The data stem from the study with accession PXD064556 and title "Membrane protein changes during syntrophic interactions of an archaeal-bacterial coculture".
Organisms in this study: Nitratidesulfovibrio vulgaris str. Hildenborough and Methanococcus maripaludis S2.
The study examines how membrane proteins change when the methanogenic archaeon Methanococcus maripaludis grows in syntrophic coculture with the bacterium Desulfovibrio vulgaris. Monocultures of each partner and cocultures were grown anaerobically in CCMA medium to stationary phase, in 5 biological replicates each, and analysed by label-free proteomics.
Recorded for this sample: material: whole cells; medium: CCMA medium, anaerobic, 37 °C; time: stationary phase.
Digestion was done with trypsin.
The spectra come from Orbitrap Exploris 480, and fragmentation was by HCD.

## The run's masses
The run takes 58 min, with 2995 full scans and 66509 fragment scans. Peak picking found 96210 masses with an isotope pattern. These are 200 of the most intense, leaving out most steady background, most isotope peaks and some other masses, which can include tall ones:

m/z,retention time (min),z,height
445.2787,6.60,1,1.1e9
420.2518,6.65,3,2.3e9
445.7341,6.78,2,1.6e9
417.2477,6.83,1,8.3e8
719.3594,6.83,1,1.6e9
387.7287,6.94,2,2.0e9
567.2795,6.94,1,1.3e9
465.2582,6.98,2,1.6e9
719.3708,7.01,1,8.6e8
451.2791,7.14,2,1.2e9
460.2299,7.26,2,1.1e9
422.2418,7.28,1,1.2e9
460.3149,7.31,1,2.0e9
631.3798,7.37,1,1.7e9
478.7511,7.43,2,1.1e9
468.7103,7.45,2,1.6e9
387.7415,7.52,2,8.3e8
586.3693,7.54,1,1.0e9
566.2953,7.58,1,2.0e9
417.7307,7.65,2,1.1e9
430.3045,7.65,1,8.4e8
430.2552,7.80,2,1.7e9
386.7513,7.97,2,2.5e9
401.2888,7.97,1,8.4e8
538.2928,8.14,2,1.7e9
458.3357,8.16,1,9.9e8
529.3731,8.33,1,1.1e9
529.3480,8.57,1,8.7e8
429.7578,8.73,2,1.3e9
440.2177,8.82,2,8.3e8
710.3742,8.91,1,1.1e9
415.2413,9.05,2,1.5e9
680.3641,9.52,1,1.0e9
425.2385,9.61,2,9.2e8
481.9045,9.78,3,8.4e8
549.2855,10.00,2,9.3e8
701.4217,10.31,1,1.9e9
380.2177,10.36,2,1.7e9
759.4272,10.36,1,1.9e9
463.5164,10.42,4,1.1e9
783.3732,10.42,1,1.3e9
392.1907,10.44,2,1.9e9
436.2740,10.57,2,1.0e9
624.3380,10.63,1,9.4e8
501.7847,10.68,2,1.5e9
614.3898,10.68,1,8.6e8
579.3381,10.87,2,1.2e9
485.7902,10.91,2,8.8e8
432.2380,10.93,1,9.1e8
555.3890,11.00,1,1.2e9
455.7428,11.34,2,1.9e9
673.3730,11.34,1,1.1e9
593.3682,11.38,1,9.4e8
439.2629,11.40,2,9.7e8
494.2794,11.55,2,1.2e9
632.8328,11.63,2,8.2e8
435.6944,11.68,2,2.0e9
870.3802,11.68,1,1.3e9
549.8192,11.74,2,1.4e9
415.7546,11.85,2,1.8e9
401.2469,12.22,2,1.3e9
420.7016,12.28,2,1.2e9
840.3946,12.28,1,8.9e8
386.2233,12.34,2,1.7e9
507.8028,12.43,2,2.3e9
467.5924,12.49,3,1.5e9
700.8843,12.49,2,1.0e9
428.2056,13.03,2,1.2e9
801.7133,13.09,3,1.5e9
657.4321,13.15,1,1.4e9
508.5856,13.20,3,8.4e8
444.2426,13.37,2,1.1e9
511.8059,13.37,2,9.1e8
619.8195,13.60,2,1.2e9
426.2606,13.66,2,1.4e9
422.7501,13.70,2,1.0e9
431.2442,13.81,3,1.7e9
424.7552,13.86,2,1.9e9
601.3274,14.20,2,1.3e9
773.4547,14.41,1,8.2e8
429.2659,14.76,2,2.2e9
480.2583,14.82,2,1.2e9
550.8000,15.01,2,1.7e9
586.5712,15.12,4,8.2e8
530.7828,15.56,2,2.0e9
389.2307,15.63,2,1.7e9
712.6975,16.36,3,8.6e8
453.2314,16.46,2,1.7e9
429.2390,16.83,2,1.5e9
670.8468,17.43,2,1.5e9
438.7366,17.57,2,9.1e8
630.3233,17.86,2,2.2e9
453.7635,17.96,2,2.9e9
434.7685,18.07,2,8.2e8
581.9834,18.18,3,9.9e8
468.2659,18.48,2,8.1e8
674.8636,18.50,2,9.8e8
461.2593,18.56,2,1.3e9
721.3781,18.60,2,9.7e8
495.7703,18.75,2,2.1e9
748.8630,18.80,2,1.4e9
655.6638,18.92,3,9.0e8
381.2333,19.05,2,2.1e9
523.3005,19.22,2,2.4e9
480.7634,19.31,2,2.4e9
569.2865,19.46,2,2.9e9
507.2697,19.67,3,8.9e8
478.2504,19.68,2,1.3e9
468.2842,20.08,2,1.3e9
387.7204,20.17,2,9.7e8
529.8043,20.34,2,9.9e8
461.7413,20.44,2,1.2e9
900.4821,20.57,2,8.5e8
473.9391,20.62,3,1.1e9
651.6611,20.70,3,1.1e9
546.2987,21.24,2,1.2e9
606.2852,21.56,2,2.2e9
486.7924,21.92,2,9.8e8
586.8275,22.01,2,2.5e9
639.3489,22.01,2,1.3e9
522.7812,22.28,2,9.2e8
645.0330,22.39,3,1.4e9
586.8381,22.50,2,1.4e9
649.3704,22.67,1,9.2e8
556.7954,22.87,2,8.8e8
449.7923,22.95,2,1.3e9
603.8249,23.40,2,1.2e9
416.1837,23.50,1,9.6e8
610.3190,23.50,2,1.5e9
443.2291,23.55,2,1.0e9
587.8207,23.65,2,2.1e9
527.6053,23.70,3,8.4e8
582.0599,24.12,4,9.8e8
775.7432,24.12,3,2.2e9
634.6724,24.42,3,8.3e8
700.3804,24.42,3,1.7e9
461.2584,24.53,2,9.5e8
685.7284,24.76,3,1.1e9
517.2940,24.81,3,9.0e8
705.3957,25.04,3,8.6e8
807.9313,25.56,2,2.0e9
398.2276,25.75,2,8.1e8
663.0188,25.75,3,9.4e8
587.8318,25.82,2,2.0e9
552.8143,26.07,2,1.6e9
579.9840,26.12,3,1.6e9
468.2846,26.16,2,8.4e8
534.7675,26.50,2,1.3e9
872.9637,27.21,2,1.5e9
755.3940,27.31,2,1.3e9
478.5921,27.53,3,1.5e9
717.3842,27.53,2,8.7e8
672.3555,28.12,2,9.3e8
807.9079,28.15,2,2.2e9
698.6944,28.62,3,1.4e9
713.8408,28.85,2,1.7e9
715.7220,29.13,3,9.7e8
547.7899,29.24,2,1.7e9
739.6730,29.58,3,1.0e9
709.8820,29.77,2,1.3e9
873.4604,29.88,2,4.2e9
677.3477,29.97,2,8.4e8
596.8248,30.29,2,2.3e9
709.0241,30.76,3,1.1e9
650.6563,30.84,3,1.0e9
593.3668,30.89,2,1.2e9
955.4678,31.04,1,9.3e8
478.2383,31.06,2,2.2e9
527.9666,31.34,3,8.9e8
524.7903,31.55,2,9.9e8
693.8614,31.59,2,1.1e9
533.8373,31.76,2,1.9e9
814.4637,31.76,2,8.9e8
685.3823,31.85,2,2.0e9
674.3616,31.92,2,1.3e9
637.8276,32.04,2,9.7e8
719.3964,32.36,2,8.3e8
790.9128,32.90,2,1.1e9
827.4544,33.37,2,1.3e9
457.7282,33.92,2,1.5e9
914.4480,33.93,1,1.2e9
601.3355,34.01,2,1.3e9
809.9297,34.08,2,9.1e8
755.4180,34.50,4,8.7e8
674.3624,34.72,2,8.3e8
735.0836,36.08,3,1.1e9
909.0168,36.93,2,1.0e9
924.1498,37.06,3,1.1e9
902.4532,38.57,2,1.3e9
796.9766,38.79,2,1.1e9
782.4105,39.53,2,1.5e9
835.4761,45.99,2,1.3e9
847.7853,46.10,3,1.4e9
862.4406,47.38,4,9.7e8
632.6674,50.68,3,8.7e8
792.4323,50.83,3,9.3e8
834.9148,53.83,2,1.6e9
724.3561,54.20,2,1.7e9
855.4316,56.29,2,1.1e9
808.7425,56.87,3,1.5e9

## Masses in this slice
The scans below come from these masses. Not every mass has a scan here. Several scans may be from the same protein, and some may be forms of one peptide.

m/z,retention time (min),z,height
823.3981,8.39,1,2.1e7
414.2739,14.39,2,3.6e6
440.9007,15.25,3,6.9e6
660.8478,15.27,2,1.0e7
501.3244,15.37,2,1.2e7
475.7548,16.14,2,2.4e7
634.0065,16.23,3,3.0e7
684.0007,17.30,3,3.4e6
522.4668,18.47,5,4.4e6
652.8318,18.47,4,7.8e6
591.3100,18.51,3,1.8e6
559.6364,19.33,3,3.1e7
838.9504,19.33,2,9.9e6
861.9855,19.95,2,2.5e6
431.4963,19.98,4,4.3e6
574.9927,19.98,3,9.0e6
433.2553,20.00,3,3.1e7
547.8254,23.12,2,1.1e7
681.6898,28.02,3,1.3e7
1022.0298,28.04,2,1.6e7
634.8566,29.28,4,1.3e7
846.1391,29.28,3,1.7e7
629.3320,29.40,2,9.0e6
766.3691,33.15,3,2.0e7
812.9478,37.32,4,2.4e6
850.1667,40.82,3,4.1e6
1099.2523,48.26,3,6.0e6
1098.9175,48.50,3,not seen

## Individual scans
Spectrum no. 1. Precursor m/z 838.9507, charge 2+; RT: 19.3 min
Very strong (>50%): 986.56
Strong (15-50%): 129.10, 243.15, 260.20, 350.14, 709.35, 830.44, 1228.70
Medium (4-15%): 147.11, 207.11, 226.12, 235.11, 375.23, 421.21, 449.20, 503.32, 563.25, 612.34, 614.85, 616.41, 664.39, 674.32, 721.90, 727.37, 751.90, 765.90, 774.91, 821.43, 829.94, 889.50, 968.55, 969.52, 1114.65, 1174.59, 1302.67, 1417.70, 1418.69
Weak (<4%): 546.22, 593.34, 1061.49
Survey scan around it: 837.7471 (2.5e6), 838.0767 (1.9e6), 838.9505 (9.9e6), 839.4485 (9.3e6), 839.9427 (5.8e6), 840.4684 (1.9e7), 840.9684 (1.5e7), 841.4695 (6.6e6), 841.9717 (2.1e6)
Peaks accounted for:
y1-H2O: 129.10
y1: 147.11
a2: 207.11
b2: 235.11
internal NK: 243.15
y2: 260.20
b3: 350.14
y3: 375.23
a4: 421.21
b4: 449.20
y4: 503.32
b5-NH3: 546.22
b5: 563.25
internal PGSEIK: 612.34
y11²⁺: 614.85
y5: 616.41
y12²⁺: 664.39
b6-NH3: 674.32
b13²⁺: 709.35
y13²⁺: 721.90
b14²⁺: 765.90
prec-H2O²⁺: 829.94
prec-NH3²⁺: 830.44
y8: 889.50
y9-H2O: 968.55
y9-NH3: 969.52
y9: 986.56
b10: 1061.49
y10: 1114.65
b11: 1174.59
y11: 1228.70
b12: 1302.67
b13: 1417.70
Peptide call: SFDVNKPGSEIKDLK - 0.99
From: Translation initiation factor 2 subunit gamma (eif2g, Q6LXY6, Methanococcus maripaludis)

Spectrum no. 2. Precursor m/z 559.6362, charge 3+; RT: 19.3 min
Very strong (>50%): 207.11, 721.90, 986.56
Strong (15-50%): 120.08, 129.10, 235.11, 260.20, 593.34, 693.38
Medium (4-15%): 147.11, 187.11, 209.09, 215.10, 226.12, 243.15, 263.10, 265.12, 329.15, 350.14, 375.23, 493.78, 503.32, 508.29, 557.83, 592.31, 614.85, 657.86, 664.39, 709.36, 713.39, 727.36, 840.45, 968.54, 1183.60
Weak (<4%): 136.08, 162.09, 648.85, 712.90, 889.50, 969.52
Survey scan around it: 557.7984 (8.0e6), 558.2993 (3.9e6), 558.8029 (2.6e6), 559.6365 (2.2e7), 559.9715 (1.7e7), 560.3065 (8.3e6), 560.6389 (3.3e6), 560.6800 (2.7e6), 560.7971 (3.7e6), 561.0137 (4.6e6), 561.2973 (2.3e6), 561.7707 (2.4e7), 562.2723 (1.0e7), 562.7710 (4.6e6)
The same neutral mass as scan 1, at another charge and at about the same time. Shared peaks include that scan's y2, y3, y4, y8, y9, y11²⁺, y12²⁺ and y13²⁺.
Peaks accounted for:
Imm-F: 120.08
y1-H2O: 129.10
y1: 147.11
internal DV-CO: 187.11
a2: 207.11
internal DV: 215.10
b2: 235.11
internal NK: 243.15
y2: 260.20
internal FD: 263.10
internal DVN: 329.15
b3: 350.14
y3: 375.23
y9²⁺: 493.78
y4: 503.32
y10²⁺: 557.83
y11²⁺: 614.85
y12²⁺: 664.39
b13²⁺: 709.36
y13-H2O²⁺: 712.90
y13-NH3²⁺: 713.39
y13²⁺: 721.90
y8: 889.50
y9-H2O: 968.54
y9: 986.56
Peptide call: SFDVNKPGSEIKDLK - 0.99
From: Translation initiation factor 2 subunit gamma (eif2g, Q6LXY6, Methanococcus maripaludis)

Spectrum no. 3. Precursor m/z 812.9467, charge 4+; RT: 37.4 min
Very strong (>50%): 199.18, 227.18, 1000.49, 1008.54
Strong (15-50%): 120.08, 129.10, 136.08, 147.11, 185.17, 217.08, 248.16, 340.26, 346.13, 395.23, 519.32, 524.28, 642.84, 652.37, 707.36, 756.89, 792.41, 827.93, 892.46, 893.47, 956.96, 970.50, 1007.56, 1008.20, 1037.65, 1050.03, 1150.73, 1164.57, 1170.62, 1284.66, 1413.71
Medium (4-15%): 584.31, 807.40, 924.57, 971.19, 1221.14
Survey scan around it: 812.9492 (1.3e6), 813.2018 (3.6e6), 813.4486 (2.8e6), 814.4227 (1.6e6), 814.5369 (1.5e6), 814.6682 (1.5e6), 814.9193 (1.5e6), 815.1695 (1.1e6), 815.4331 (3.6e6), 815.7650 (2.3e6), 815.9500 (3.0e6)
Peaks accounted for:
Imm-F: 120.08
y1-H2O: 129.10
Imm-Y: 136.08
y1: 147.11
a2: 199.18
internal SE: 217.08
b2: 227.18
y2: 248.16
b3: 340.26
internal SEE: 346.13
y3: 395.23
b9²⁺: 519.32
y4: 524.28
y10²⁺: 642.84
y5: 652.37
y11²⁺: 707.36
y12²⁺: 756.89
y13²⁺: 792.41
y14²⁺: 827.93
y15²⁺: 892.46
y16²⁺: 956.96
y25³⁺: 970.50
y17²⁺: 1000.49
y8: 1007.56
y26³⁺: 1008.20
y26³⁺+i: 1008.54
b9: 1037.65
y18²⁺: 1050.03
b10: 1150.73
y9: 1170.62
y10: 1284.66
y11: 1413.71
Peptide call: IIIVQNKIDLVSEEAAVENYNQIKEFTK - 0.99
From: Translation initiation factor 2 subunit gamma (eif2g, Q6LXY6, Methanococcus maripaludis)

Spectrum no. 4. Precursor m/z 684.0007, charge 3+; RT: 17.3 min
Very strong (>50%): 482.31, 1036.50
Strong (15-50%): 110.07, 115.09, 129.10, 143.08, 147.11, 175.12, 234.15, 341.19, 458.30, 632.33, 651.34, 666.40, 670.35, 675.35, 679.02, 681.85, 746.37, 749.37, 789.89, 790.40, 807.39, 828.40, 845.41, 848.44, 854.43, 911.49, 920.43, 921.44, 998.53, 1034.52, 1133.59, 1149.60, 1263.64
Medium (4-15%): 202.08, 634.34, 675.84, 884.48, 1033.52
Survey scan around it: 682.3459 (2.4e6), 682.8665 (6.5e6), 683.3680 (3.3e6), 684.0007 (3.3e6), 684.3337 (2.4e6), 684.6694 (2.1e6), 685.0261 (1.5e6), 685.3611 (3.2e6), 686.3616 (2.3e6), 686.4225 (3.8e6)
Peaks accounted for:
Imm-H: 110.07
a2: 115.09
y1-H2O: 129.10
b2: 143.08
y1: 147.11
y3: 341.19
y12²⁺: 632.33
y13²⁺: 681.85
y14²⁺: 746.37
y7: 749.37
y15²⁺: 789.89
y15²⁺+i: 790.40
y16-NH3²⁺: 845.41
y8: 848.44
y10: 1036.50
y11: 1149.60
y12: 1263.64
Peptide call: AASNQSEVNIGMVGHVDHGK - 0.99
From: Translation initiation factor 2 subunit gamma (eif2g, Q6LXY6, Methanococcus maripaludis)

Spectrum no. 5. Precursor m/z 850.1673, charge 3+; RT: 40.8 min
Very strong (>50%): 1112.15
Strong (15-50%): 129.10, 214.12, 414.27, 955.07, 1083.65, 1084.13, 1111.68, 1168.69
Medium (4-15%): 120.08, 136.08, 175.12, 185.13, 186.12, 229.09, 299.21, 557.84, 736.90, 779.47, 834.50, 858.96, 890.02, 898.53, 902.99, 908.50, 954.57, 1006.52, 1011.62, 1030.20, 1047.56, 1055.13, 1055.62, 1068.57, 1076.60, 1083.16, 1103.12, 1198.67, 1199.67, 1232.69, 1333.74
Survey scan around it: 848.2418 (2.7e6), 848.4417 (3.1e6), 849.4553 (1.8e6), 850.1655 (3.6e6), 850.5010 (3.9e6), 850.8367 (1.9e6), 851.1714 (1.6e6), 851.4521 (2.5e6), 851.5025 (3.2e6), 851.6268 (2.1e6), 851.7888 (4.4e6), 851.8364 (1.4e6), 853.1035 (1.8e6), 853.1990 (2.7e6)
Peaks accounted for:
y1-H2O: 129.10
a3: 186.12
b3: 214.12
y3-H2O: 299.21
y4: 414.27
y18²⁺: 954.57
y22-NH3²⁺: 1103.12
y11: 1198.67
y11+i: 1199.67
Peptide call: GGVIGGSIIQGALKVGDELEIKPGIK - 0.60
From: Translation initiation factor 2 subunit gamma (eif2g, Q6LXY6, Methanococcus maripaludis), if the peptide is right

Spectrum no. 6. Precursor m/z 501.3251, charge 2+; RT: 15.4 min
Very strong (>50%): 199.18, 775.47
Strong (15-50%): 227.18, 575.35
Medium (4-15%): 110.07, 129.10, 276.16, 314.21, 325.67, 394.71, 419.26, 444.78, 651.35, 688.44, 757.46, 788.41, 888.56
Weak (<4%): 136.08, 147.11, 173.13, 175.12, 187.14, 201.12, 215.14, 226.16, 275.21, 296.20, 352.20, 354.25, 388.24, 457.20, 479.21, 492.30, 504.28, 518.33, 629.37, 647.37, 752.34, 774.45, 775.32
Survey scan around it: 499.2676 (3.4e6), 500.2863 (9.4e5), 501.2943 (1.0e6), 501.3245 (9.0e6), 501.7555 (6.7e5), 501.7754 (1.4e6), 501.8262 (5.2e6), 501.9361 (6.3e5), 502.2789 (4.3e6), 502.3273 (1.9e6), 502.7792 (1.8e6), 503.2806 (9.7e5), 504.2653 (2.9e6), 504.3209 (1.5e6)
Peaks accounted for:
y1-H2O: 129.10
y1: 147.11
internal IS-CO: 173.13
a2: 199.18
internal IS: 201.12
b2: 227.18
y2: 275.21
b3-H2O: 296.20
b3: 314.21
y8²⁺: 388.24
y4: 419.26
y9²⁺: 444.78
y5: 518.33
y6: 575.35
y7: 688.44
y8-H2O: 757.46
y8: 775.47
y9: 888.56
Peptide call: IISLGVGSKK - 0.99
From: Translation initiation factor 2 subunit gamma (eif2g, Q6LXY6, Methanococcus maripaludis)
Apparently also in the isolation window: TIHFVETR, 2+, precursor 501.78. Ions: y1 175.12, b2 215.14, b3 352.20, y4 504.28, y5 651.35, y6 788.41

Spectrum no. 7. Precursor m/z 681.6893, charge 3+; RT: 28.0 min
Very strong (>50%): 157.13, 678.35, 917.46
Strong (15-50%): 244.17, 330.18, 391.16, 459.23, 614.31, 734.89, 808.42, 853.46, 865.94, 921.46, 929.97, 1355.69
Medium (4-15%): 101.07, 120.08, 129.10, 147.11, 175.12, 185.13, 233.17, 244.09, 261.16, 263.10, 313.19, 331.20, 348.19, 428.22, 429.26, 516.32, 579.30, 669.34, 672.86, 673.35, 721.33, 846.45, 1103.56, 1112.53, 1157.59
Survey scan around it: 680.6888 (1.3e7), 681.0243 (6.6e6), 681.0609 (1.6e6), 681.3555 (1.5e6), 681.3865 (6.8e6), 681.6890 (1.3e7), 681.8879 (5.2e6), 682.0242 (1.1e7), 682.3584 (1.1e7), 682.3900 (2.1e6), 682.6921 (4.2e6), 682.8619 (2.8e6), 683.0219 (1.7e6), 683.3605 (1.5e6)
Peaks accounted for:
Imm-Q: 101.07
Imm-F: 120.08
y1-H2O: 129.10
y1: 147.11
a2: 157.13
b2: 185.13
internal FI-CO: 233.17
internal QD: 244.09
y2: 244.17
internal FI: 261.16
internal DF: 263.10
b3: 313.19
y3: 331.20
internal QDF: 391.16
b4: 428.22
y10²⁺: 579.30
y12-H2O²⁺: 669.34
y12²⁺: 678.35
y13²⁺: 734.89
y14²⁺: 808.42
y15²⁺: 865.94
y16-NH3²⁺: 921.46
y16²⁺: 929.97
y10: 1157.59
y12: 1355.69
Peptide call: AIQDFIPTPERDETVSPK - 0.99
From: Translation initiation factor 2 subunit gamma (eif2g, Q6LXY6, Methanococcus maripaludis)

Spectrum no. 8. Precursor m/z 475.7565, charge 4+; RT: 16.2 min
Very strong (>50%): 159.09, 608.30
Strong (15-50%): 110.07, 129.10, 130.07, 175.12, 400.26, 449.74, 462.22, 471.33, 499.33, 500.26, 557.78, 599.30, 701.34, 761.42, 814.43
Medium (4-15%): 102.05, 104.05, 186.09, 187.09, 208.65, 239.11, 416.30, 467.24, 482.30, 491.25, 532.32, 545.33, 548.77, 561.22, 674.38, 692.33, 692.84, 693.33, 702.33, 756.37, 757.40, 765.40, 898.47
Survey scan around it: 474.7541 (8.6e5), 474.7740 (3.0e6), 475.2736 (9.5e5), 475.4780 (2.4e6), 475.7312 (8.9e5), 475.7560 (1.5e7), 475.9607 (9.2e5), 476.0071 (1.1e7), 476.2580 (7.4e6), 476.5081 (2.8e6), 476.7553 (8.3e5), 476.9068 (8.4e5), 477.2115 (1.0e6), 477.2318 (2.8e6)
Peaks accounted for:
Imm-E: 102.05
Imm-H: 110.07
Imm-W: 159.09
y1: 175.12
y3²⁺: 208.65
internal TH: 239.11
b4: 400.26
y3: 416.30
y7²⁺: 449.74
a5: 471.33
b5-NH3: 482.30
b5: 499.33
y8²⁺: 500.26
y9²⁺: 557.78
y10-H2O²⁺: 599.30
y10²⁺: 608.30
y5: 674.38
y11-H2O²⁺: 692.33
y11²⁺: 701.34
y6: 761.42
y7: 898.47
Peptide call: KLTGVWTDTHSEELKR - 0.99
From: Translation initiation factor 2 subunit gamma (eif2g, Q6LXY6, Methanococcus maripaludis)

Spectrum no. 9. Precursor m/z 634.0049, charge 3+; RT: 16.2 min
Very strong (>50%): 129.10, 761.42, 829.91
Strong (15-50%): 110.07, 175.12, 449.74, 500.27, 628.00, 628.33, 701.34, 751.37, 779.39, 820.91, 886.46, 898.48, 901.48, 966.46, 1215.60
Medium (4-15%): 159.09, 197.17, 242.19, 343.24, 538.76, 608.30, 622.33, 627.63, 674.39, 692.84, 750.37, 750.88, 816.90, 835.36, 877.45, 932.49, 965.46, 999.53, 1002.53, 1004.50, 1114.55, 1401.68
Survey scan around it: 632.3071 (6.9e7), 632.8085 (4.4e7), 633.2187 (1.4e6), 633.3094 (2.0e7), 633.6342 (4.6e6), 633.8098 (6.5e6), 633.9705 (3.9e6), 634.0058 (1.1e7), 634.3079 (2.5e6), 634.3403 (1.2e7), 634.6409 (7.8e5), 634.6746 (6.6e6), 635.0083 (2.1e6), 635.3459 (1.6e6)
Same neutral mass as scan 8, at another charge and at about the same time. Recurring here: that scan's y1, y5, y6, y7, y7²⁺, y8²⁺, y10²⁺ and y11²⁺.
Peaks accounted for:
Imm-H: 110.07
Imm-W: 159.09
y1: 175.12
b2: 242.19
b3: 343.24
y7²⁺: 449.74
y8²⁺: 500.27
y10²⁺: 608.30
prec-H2O³⁺: 628.00
prec-NH3³⁺: 628.33
y5: 674.39
y11-NH3²⁺: 692.84
y11²⁺: 701.34
y12²⁺: 750.88
y6: 761.42
y13²⁺: 779.39
y14-H2O²⁺: 820.91
y14²⁺: 829.91
y15-H2O²⁺: 877.45
y15²⁺: 886.46
y7: 898.48
b8: 901.48
y8: 999.53
b9: 1002.53
y9: 1114.55
y10: 1215.60
y11: 1401.68
Peptide call: KLTGVWTDTHSEELKR - 0.99
From: Translation initiation factor 2 subunit gamma (eif2g, Q6LXY6, Methanococcus maripaludis)

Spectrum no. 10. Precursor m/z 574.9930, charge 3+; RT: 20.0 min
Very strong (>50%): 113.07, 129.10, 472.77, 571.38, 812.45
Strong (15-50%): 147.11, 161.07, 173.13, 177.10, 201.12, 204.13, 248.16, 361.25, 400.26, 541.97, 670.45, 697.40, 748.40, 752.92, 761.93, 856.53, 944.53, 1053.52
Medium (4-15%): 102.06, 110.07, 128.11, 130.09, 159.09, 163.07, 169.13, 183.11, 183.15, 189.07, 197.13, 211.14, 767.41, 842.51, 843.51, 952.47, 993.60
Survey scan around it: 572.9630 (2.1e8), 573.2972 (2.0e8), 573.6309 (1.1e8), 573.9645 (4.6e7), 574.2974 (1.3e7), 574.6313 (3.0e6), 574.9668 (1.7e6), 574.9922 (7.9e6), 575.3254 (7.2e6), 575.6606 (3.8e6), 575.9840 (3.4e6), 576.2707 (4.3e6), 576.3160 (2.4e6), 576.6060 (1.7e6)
Peaks accounted for:
Imm-E: 102.06
Imm-H: 110.07
y1-H2O: 129.10
y1-NH3: 130.09
y1: 147.11
Imm-W: 159.09
internal VP-CO: 169.13
a2: 173.13
b2-H2O: 183.11
internal PI-CO: 183.15
internal VP: 197.13
b2: 201.12
internal PI: 211.14
y2: 248.16
y3: 361.25
y14³⁺: 541.97
y5: 571.38
y6: 670.45
y12²⁺: 697.40
y13-H2O²⁺: 752.92
y13²⁺: 761.93
y14²⁺: 812.45
y7: 856.53
y8: 993.60
b9: 1053.52
Peptide call: VTEGNKTHWVPIITK - 0.99
From: Translation initiation factor 2 subunit gamma (eif2g, Q6LXY6, Methanococcus maripaludis)

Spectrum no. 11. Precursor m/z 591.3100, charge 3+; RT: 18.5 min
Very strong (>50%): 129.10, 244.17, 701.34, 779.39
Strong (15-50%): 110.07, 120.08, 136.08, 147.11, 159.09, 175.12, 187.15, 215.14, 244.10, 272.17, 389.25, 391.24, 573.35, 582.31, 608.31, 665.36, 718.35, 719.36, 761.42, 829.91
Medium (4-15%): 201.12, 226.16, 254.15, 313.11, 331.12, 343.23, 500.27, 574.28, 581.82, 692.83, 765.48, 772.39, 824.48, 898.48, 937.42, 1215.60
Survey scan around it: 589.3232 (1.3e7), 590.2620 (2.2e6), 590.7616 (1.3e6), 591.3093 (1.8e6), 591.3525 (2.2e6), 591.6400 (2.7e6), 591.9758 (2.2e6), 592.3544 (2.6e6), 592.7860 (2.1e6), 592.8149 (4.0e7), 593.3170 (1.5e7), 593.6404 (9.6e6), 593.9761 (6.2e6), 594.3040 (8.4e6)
Against scan 9, this peptide measures about 128.08 Da lighter. The peaks in common include scan 9's y6, y7, y8²⁺, y10, y10²⁺, y11²⁺, y13²⁺ and y14²⁺.
Peaks accounted for:
Imm-H: 110.07
Imm-W: 159.09
y1: 175.12
a2: 187.15
b2: 215.14
a3: 244.17
b3-H2O: 254.15
y8²⁺: 500.27
y10²⁺: 608.31
y11-NH3²⁺: 692.83
y11²⁺: 701.34
y6: 761.42
y13²⁺: 779.39
y14²⁺: 829.91
y7: 898.48
y10: 1215.60
Peptide call: LTGVWTDTHSEELKR - 0.99
From: Translation initiation factor 2 subunit gamma (eif2g, Q6LXY6, Methanococcus maripaludis)

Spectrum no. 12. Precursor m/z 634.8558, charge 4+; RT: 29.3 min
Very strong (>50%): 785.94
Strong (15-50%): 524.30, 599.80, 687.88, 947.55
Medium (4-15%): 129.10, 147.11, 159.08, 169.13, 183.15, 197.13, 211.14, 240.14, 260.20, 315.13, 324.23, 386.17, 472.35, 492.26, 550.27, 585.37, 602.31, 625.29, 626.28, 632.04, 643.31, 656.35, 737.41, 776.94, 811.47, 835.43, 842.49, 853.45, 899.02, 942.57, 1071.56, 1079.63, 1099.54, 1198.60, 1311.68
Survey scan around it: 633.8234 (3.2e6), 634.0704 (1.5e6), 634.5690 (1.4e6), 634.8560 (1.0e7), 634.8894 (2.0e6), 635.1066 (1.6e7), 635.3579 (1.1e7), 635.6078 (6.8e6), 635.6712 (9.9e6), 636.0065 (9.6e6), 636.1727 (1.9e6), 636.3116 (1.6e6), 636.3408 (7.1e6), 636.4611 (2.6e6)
Peaks accounted for:
y1-H2O: 129.10
y1: 147.11
b2: 159.08
internal PV-CO: 169.13
internal PI-CO: 183.15
internal PV: 197.13
internal PI: 211.14
b3-H2O: 240.14
y2: 260.20
internal AEN: 315.13
internal PII: 324.23
internal AENA: 386.17
y4: 472.35
internal PVSAH: 492.26
y15³⁺: 524.30
b7-H2O: 625.29
b7-NH3: 626.28
y18³⁺: 632.04
b7: 643.31
y13²⁺: 687.88
y15-H2O²⁺: 776.94
y15²⁺: 785.94
b9-H2O: 835.43
y16²⁺: 842.49
b9: 853.45
y17²⁺: 899.02
y9: 942.57
y18²⁺: 947.55
y10: 1079.63
Peptide call: GTVAENAPIIPVSAHHGANLDVLLK - 0.99
From: Translation initiation factor 2 subunit gamma (eif2g, Q6LXY6, Methanococcus maripaludis)

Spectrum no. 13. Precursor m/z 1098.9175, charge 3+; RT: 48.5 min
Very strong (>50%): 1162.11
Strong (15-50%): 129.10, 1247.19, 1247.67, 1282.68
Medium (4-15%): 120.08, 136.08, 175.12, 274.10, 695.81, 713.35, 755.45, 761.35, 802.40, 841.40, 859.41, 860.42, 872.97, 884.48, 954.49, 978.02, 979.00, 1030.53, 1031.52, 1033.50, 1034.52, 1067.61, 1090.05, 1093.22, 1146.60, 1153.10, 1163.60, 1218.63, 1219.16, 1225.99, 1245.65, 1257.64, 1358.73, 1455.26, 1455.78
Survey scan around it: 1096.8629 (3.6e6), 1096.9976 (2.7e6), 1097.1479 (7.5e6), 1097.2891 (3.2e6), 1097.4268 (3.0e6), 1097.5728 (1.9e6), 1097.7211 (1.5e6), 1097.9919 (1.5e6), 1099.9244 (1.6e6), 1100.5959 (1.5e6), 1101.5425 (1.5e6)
Peaks accounted for:
y1: 175.12
b3: 274.10
b8-H2O: 713.35
y6: 755.45
b9: 802.40
b10-H2O: 841.40
b10: 859.41
y7: 884.48
b11-H2O: 954.49
y16²⁺: 978.02
prec-NH3³⁺: 1093.22
y20-H2O²⁺: 1153.10
y20²⁺: 1162.11
y22²⁺: 1247.19
y10: 1257.64
y23²⁺: 1282.68
Peptide call: SDALSGSLAGIPGTLPETLEKMEIEPQLLER - 0.90
From: Translation initiation factor 2 subunit gamma (eif2g, Q6LXY6, Methanococcus maripaludis)

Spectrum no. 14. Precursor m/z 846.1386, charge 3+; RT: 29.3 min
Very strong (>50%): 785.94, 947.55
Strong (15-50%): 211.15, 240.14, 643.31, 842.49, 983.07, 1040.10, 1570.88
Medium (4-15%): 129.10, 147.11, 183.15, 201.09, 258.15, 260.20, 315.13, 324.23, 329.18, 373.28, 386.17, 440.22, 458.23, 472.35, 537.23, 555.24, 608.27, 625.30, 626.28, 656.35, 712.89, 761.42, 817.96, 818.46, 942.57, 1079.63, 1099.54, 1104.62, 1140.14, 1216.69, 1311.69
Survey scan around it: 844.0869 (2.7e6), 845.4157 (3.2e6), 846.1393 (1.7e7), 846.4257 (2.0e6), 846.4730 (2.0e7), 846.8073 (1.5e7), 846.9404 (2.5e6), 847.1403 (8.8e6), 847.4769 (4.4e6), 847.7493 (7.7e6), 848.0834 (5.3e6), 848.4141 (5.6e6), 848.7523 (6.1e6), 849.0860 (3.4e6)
Same neutral mass as scan 12, in a different charge state and at about the same time. The peaks in common include scan 12's y1, y2, y4, y9, y10, y15²⁺, y16²⁺ and y18²⁺.
Peaks accounted for:
y1-H2O: 129.10
y1: 147.11
internal PI-CO: 183.15
internal AE: 201.09
internal PI: 211.15
b3-H2O: 240.14
b3: 258.15
y2: 260.20
internal AEN: 315.13
internal PII: 324.23
b4: 329.18
y3: 373.28
internal AENA: 386.17
b5-H2O: 440.22
b5: 458.23
y4: 472.35
b6-NH3: 555.24
b7-H2O: 625.30
b7-NH3: 626.28
b7: 643.31
y15²⁺: 785.94
y16²⁺: 842.49
y9: 942.57
y18²⁺: 947.55
y19²⁺: 983.07
y20²⁺: 1040.10
y10: 1079.63
y21²⁺: 1104.62
y22²⁺: 1140.14
y11: 1216.69
y15: 1570.88
Peptide call: GTVAENAPIIPVSAHHGANLDVLLK - 0.99
From: Translation initiation factor 2 subunit gamma (eif2g, Q6LXY6, Methanococcus maripaludis)

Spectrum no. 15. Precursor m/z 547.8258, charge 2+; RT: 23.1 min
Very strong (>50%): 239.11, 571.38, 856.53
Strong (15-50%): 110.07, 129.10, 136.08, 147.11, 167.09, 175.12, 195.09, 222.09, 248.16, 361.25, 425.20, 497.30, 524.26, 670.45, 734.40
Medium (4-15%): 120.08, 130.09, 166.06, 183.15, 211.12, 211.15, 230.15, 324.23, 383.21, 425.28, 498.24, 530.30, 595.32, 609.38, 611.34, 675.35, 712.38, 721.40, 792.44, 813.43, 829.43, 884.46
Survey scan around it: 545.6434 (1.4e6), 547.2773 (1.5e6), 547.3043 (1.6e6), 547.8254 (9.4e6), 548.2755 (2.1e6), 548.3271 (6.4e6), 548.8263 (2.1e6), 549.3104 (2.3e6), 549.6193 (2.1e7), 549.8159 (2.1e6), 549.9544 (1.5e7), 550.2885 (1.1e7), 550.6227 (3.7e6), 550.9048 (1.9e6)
Against scan 10, this peptide measures about 628.32 Da lighter. Recurring here: scan 10's y1, y2, y3, y5, y6 and y7. Shifted by that mass: that scan's b9 to 425.20 (b3 here).
Peaks accounted for:
Imm-H: 110.07
y1-H2O: 129.10
y1-NH3: 130.09
y1: 147.11
internal PI-CO: 183.15
a2: 211.12
internal PI: 211.15
y2-H2O: 230.15
b2: 239.11
y2: 248.16
internal PII: 324.23
y3: 361.25
b3: 425.20
internal PIIT: 425.28
y8²⁺: 497.30
b4: 524.26
y5: 571.38
y6: 670.45
b6: 734.40
y7: 856.53
Peptide call: THWVPIITK - 0.99
From: Translation initiation factor 2 subunit gamma (eif2g, Q6LXY6, Methanococcus maripaludis)

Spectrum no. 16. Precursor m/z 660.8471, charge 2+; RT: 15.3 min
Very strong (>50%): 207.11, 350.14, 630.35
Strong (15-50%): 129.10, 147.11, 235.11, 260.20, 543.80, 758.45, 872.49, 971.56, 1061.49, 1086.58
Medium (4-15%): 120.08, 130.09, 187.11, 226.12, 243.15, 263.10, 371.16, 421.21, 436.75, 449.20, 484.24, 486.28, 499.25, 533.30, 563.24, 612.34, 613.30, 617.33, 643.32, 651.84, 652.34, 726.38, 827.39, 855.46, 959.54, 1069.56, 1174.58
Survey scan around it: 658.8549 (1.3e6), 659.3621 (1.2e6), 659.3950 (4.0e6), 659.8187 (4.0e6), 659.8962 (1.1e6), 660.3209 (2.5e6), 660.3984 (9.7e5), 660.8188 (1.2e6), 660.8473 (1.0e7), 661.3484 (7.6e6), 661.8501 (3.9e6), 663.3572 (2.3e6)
Relative to scan 2, this peptide measures about 356.21 Da lighter. Recurring here: that scan's b2, b3, y1 and y2. Moved by the same mass, divided by the ion's charge: that scan's y8 to 533.30 (y5 here), y9 to 630.35 (y6 here), y11²⁺ to 436.75 (y8²⁺ here), y12²⁺ to 486.28 (y9²⁺ here), y13²⁺ to 543.80 (y10²⁺ here).
Peaks accounted for:
Imm-F: 120.08
y1-H2O: 129.10
y1-NH3: 130.09
y1: 147.11
a2: 207.11
b2: 235.11
internal NK: 243.15
y2: 260.20
internal FD: 263.10
b3: 350.14
internal PGSE: 371.16
a4: 421.21
y8²⁺: 436.75
b4: 449.20
internal PGSEI: 484.24
y9²⁺: 486.28
y5: 533.30
y10²⁺: 543.80
b5: 563.24
y6-H2O: 612.34
y11²⁺: 617.33
y6: 630.35
prec-H2O²⁺: 651.84
prec-NH3²⁺: 652.34
y7: 758.45
y8-NH3: 855.46
y8: 872.49
y9: 971.56
b10: 1061.49
y10-NH3: 1069.56
y10: 1086.58
b11: 1174.58
Peptide call: SFDVNKPGSEIK - 0.99
From: Translation initiation factor 2 subunit gamma (eif2g, Q6LXY6, Methanococcus maripaludis)

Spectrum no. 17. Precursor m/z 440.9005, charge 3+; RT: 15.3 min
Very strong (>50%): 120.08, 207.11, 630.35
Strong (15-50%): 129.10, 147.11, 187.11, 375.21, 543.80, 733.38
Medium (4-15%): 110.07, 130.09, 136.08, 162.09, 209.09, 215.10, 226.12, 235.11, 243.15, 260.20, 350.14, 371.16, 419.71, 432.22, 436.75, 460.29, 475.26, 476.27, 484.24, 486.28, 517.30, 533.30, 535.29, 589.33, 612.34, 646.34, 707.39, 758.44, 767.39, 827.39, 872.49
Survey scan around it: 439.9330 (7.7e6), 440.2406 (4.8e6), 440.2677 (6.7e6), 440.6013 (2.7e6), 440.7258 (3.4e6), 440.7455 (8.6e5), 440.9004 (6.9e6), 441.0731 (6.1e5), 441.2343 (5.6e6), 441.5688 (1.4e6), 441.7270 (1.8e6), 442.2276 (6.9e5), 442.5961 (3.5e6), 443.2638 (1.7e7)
The same neutral mass as scan 16, in a different charge state and at about the same time. Recurring here: that scan's y2, y5, y6, y7, y8, y8²⁺, y9²⁺ and y10²⁺.
Peaks accounted for:
Imm-F: 120.08
y1-H2O: 129.10
y1-NH3: 130.09
y1: 147.11
internal DV-CO: 187.11
a2: 207.11
internal DV: 215.10
b2: 235.11
internal NK: 243.15
y2: 260.20
b3: 350.14
internal PGSE: 371.16
y8²⁺: 436.75
y4: 476.27
internal PGSEI: 484.24
y9²⁺: 486.28
y5: 533.30
y10-NH3²⁺: 535.29
y10²⁺: 543.80
y6-H2O: 612.34
y6: 630.35
y7: 758.44
y8: 872.49
Peptide call: SFDVNKPGSEIK - 0.99
From: Translation initiation factor 2 subunit gamma (eif2g, Q6LXY6, Methanococcus maripaludis)

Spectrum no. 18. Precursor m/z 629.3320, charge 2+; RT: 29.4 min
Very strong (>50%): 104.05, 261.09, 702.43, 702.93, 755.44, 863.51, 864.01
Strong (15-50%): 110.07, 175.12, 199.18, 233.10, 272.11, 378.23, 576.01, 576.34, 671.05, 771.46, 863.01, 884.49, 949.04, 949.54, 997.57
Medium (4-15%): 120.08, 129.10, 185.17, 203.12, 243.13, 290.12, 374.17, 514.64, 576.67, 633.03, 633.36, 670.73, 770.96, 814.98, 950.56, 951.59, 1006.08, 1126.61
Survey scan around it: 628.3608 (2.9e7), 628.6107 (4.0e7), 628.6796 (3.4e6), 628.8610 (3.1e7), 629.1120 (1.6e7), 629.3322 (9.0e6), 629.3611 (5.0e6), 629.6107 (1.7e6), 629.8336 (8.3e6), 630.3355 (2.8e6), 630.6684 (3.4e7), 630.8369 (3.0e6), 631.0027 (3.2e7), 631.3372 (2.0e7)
Against scan 13, the neutral mass is about 2037.08 Da lighter. Recurring here: scan 13's y1, y6 and y7.
Peaks accounted for:
Imm-M: 104.05
y1: 175.12
a2: 233.10
b2: 261.09
b3: 374.17
y6²⁺: 378.23
y6: 755.44
y7: 884.49
y8: 997.57
y9: 1126.61
Peptide call: MEIEPQLLER - 0.99
From: Translation initiation factor 2 subunit gamma (eif2g, Q6LXY6, Methanococcus maripaludis)

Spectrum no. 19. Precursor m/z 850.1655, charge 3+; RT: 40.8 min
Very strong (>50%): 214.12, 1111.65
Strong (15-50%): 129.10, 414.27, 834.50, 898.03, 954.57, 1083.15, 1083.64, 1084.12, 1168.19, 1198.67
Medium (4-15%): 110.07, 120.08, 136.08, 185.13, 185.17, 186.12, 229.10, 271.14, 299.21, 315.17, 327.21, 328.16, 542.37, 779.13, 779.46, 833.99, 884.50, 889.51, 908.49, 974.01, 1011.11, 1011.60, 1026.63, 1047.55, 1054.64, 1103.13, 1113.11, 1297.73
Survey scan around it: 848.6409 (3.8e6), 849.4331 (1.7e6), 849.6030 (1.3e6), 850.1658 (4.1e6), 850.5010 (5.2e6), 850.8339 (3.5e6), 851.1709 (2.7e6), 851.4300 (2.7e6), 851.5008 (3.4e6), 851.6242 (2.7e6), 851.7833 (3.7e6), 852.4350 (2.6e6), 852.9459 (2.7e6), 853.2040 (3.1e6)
Peaks accounted for:
y1-H2O: 129.10
internal AL: 185.13
a3: 186.12
b3: 214.12
y3-H2O: 299.21
internal IGGS: 315.17
b4: 327.21
y4: 414.27
y5: 542.37
y23³⁺: 779.13
y23³⁺+i: 779.46
y16²⁺: 833.99
y16²⁺+i: 834.50
y17-NH3²⁺: 889.51
y17²⁺: 898.03
y18²⁺: 954.57
y19²⁺: 1011.11
y9: 1026.63
y20²⁺: 1054.64
y21²⁺: 1083.15
y22-NH3²⁺: 1103.13
y22²⁺: 1111.65
y23²⁺: 1168.19
y11: 1198.67
y12: 1297.73
Peptide call: GGVIGGSIIQGALKVGDELEIKPGIK - 0.99
From: Translation initiation factor 2 subunit gamma (eif2g, Q6LXY6, Methanococcus maripaludis)

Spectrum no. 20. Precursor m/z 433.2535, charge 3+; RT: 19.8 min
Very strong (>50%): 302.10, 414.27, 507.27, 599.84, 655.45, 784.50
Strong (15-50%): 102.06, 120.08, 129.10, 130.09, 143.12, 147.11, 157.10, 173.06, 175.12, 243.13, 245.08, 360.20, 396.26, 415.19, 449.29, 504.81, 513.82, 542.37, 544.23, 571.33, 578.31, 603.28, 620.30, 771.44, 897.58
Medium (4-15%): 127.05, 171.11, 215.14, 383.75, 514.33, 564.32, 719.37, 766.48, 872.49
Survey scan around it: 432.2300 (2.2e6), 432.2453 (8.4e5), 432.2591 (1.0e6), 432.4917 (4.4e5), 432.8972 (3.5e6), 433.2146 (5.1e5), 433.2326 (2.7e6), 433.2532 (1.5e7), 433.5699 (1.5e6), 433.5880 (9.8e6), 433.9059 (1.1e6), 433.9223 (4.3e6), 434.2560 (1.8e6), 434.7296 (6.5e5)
Peaks accounted for:
Imm-E: 102.06
a2: 129.10
y1-NH3: 130.09
internal GI-CO: 143.12
y1: 147.11
b2: 157.10
internal GI: 171.11
internal GD: 173.06
internal EL-CO: 215.14
internal EL: 243.13
internal DE: 245.08
internal GDE: 302.10
y7-H2O²⁺: 383.75
y4-H2O: 396.26
y4: 414.27
internal GDEL: 415.19
y8²⁺: 449.29
y9-H2O²⁺: 504.81
y9²⁺: 513.82
y5: 542.37
y10²⁺: 571.33
y11²⁺: 599.84
y6: 655.45
y7-H2O: 766.48
y7: 784.50
y8: 897.58
Peptide call: VGDELEIKPGIK - 0.99
From: Translation initiation factor 2 subunit gamma (eif2g, Q6LXY6, Methanococcus maripaludis)
Apparently also in the isolation window: DKVYNVAFGQR, 3+, precursor 432.90. Ions: y1 175.12, y3 360.20, y4 507.27, y5 578.31, b6 719.37

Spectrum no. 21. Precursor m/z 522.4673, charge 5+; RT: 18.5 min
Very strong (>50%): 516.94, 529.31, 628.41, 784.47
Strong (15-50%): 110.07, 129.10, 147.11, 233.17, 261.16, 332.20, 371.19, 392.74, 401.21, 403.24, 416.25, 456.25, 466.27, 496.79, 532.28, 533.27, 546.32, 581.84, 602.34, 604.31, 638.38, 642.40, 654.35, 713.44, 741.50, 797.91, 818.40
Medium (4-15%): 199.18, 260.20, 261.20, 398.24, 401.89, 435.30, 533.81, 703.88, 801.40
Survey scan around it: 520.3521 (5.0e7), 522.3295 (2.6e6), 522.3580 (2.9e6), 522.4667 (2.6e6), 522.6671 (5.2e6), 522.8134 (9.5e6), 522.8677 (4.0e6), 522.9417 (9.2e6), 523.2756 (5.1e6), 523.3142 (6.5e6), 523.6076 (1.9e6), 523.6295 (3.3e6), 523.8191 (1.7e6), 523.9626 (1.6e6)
Peaks accounted for:
Imm-H: 110.07
y15³⁺: 532.28
y12²⁺: 654.35
y13²⁺: 703.88
y15²⁺: 797.91
Peptide call: AASNQSEVNIGMVGHVDHGKTSLTR - 0.60
From: Translation initiation factor 2 subunit gamma (eif2g, Q6LXY6, Methanococcus maripaludis), if the peptide is right
Apparently also in the isolation window: LFAAIPERK, 2+, precursor 522.81. Ions: y1 147.11, b2 261.16, b3 332.20, b4 403.24, y4 529.31, y6 713.44, y7 784.47

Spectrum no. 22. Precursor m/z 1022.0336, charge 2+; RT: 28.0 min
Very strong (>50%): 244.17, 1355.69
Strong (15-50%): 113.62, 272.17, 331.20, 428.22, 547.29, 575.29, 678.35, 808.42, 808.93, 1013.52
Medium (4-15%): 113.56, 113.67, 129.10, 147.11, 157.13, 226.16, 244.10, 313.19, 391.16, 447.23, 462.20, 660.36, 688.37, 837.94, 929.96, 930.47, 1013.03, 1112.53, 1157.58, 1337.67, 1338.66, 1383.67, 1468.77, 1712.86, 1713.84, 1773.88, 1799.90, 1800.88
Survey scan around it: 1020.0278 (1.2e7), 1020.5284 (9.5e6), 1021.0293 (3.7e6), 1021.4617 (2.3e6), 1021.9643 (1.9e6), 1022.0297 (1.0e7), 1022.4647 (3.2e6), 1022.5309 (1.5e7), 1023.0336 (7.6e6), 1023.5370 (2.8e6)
The same neutral mass as scan 7, in a different charge state and at about the same time. Recurring here: scan 7's y1, y2, y3, y10, y12, y12²⁺, y14²⁺ and y16²⁺.
Peaks accounted for:
y1-H2O: 129.10
y1: 147.11
a2: 157.13
y2-H2O: 226.16
internal QD: 244.10
y2: 244.17
b3: 313.19
y3: 331.20
internal QDF: 391.16
b4: 428.22
a5: 547.29
b5: 575.29
y6: 660.36
y12²⁺: 678.35
b6: 688.37
y14²⁺: 808.42
y14²⁺+i: 808.93
y16²⁺: 929.96
y16²⁺+i: 930.47
prec-H2O²⁺: 1013.03
prec-NH3²⁺: 1013.52
y10: 1157.58
y12-H2O: 1337.67
y12-NH3: 1338.66
y12: 1355.69
y13: 1468.77
b15: 1712.86
y15-NH3: 1713.84
b16: 1799.90
Peptide call: AIQDFIPTPERDETVSPK - 0.99
From: Translation initiation factor 2 subunit gamma (eif2g, Q6LXY6, Methanococcus maripaludis)

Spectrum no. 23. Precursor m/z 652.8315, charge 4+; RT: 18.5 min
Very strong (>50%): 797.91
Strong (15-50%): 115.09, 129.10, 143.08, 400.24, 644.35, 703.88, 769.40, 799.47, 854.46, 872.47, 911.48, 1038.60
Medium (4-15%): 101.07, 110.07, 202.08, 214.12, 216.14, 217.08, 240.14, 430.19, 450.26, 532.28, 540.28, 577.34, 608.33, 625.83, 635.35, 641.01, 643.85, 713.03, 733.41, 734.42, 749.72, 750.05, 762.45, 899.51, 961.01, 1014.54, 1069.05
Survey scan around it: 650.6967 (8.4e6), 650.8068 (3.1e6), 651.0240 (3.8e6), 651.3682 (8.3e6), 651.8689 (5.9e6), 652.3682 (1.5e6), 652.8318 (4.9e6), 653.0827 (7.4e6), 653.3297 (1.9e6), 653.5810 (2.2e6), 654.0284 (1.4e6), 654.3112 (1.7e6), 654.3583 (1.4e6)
Relative to scan 4, this peptide measures about 558.32 Da heavier. Shared peaks include that scan's b2. Shifted by that mass, divided by the ion's charge: that scan's y3 to 899.51 (y8 here), y12²⁺ to 911.48 (y17²⁺ here), y13²⁺ to 961.01 (y18²⁺ here), y15²⁺ to 1069.05 (y20²⁺ here).
Peaks accounted for:
Imm-Q: 101.07
Imm-H: 110.07
a2: 115.09
b2: 143.08
internal SN: 202.08
internal VN: 214.12
internal SE: 217.08
internal SEVN: 430.19
y8²⁺: 450.26
y15³⁺: 532.28
y5: 577.34
y11²⁺: 625.83
y18³⁺: 641.01
y13²⁺: 703.88
y20³⁺: 713.03
y7: 762.45
y14²⁺: 769.40
y15²⁺: 797.91
y16²⁺: 854.46
y8: 899.51
y17²⁺: 911.48
y18²⁺: 961.01
y9: 1014.54
y20²⁺: 1069.05
Peptide call: AASNQSEVNIGMVGHVDHGKTSLTR - 0.99
From: Translation initiation factor 2 subunit gamma (eif2g, Q6LXY6, Methanococcus maripaludis)

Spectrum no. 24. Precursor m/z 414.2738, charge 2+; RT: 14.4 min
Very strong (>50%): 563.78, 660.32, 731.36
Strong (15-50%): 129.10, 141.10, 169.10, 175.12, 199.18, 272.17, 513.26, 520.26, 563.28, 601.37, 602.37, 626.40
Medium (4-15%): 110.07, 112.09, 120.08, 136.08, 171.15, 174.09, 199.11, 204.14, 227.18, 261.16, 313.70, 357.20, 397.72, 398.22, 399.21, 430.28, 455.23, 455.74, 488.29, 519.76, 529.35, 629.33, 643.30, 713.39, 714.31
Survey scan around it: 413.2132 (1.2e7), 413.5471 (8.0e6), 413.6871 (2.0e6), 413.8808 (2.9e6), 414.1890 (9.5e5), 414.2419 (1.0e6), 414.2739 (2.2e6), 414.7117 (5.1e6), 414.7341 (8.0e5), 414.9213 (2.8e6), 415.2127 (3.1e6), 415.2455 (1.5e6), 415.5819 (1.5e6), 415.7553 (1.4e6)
Peaks accounted for:
Imm-R-NH3: 112.09
y1: 175.12
a2: 199.18
b2: 227.18
y4: 488.29
y5: 601.37
Peptide call: LLLAELR - 0.35; or IIIVQNK - 0.10; or ILIVQNK - 0.10
From: Glu/Leu/Phe/Val dehydrogenase family protein (DVU_0964, Q72DG5, Nitratidesulfovibrio vulgaris), if the peptide is right

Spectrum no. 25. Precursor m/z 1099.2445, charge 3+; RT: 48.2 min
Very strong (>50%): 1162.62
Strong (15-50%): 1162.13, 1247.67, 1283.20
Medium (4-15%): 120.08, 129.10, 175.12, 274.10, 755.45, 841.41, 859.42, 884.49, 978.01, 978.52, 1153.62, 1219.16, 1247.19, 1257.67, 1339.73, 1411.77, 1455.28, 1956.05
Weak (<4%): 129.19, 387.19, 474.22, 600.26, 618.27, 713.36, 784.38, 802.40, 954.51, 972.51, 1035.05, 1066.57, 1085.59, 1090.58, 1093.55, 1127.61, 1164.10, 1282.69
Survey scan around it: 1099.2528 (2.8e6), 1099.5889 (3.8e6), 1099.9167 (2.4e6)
Peaks accounted for: no assignments
Peptide call: no reliable match

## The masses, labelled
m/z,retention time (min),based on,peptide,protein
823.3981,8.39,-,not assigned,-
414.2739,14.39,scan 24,LLLAELR (only a guess),"Glu/Leu/Phe/Val dehydrogenase family protein (Q72DG5), if the peptide is right"
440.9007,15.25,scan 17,SFDVNKPGSEIK,eif2g
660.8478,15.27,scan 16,SFDVNKPGSEIK,eif2g
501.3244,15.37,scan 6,IISLGVGSKK,eif2g
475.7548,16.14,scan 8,KLTGVWTDTHSEELKR,eif2g
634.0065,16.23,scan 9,KLTGVWTDTHSEELKR,eif2g
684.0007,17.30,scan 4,AASNQSEVNIGMVGHVDHGK,eif2g
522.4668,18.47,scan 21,AASNQSEVNIGMVGHVDHGKTSLTR (uncertain),"eif2g, if the peptide is right"
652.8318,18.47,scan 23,AASNQSEVNIGMVGHVDHGKTSLTR,eif2g
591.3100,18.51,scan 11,LTGVWTDTHSEELKR,eif2g
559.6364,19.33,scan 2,SFDVNKPGSEIKDLK,eif2g
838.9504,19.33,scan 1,SFDVNKPGSEIKDLK,eif2g
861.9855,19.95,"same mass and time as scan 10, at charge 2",VTEGNKTHWVPIITK,eif2g
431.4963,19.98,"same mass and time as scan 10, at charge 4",VTEGNKTHWVPIITK,eif2g
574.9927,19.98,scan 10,VTEGNKTHWVPIITK,eif2g
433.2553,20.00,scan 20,VGDELEIKPGIK,eif2g
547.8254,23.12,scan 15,THWVPIITK,eif2g
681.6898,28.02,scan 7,AIQDFIPTPERDETVSPK,eif2g
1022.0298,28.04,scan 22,AIQDFIPTPERDETVSPK,eif2g
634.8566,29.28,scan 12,GTVAENAPIIPVSAHHGANLDVLLK,eif2g
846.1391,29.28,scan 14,GTVAENAPIIPVSAHHGANLDVLLK,eif2g
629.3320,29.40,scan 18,MEIEPQLLER,eif2g
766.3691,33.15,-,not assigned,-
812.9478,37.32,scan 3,IIIVQNKIDLVSEEAAVENYNQIKEFTK,eif2g
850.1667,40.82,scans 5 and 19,GGVIGGSIIQGALKVGDELEIKPGIK,eif2g
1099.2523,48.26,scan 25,not assigned,-
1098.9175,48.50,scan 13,SDALSGSLAGIPGTLPETLEKMEIEPQLLER,eif2g

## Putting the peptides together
- Scans 1, 2, 3, 4, 6, 7, 8, 9, 10, 11, 12, 13, 14, 15, 16, 17, 18, 19, 20, 22 and 23: 16 peptides of Translation initiation factor 2 subunit gamma (eif2g, Q6LXY6, Methanococcus maripaludis). These scans cover residues 2-42, 141-211, 217-282 and 305-335 of its 410 residues. Scans 5 and 21 may belong here too.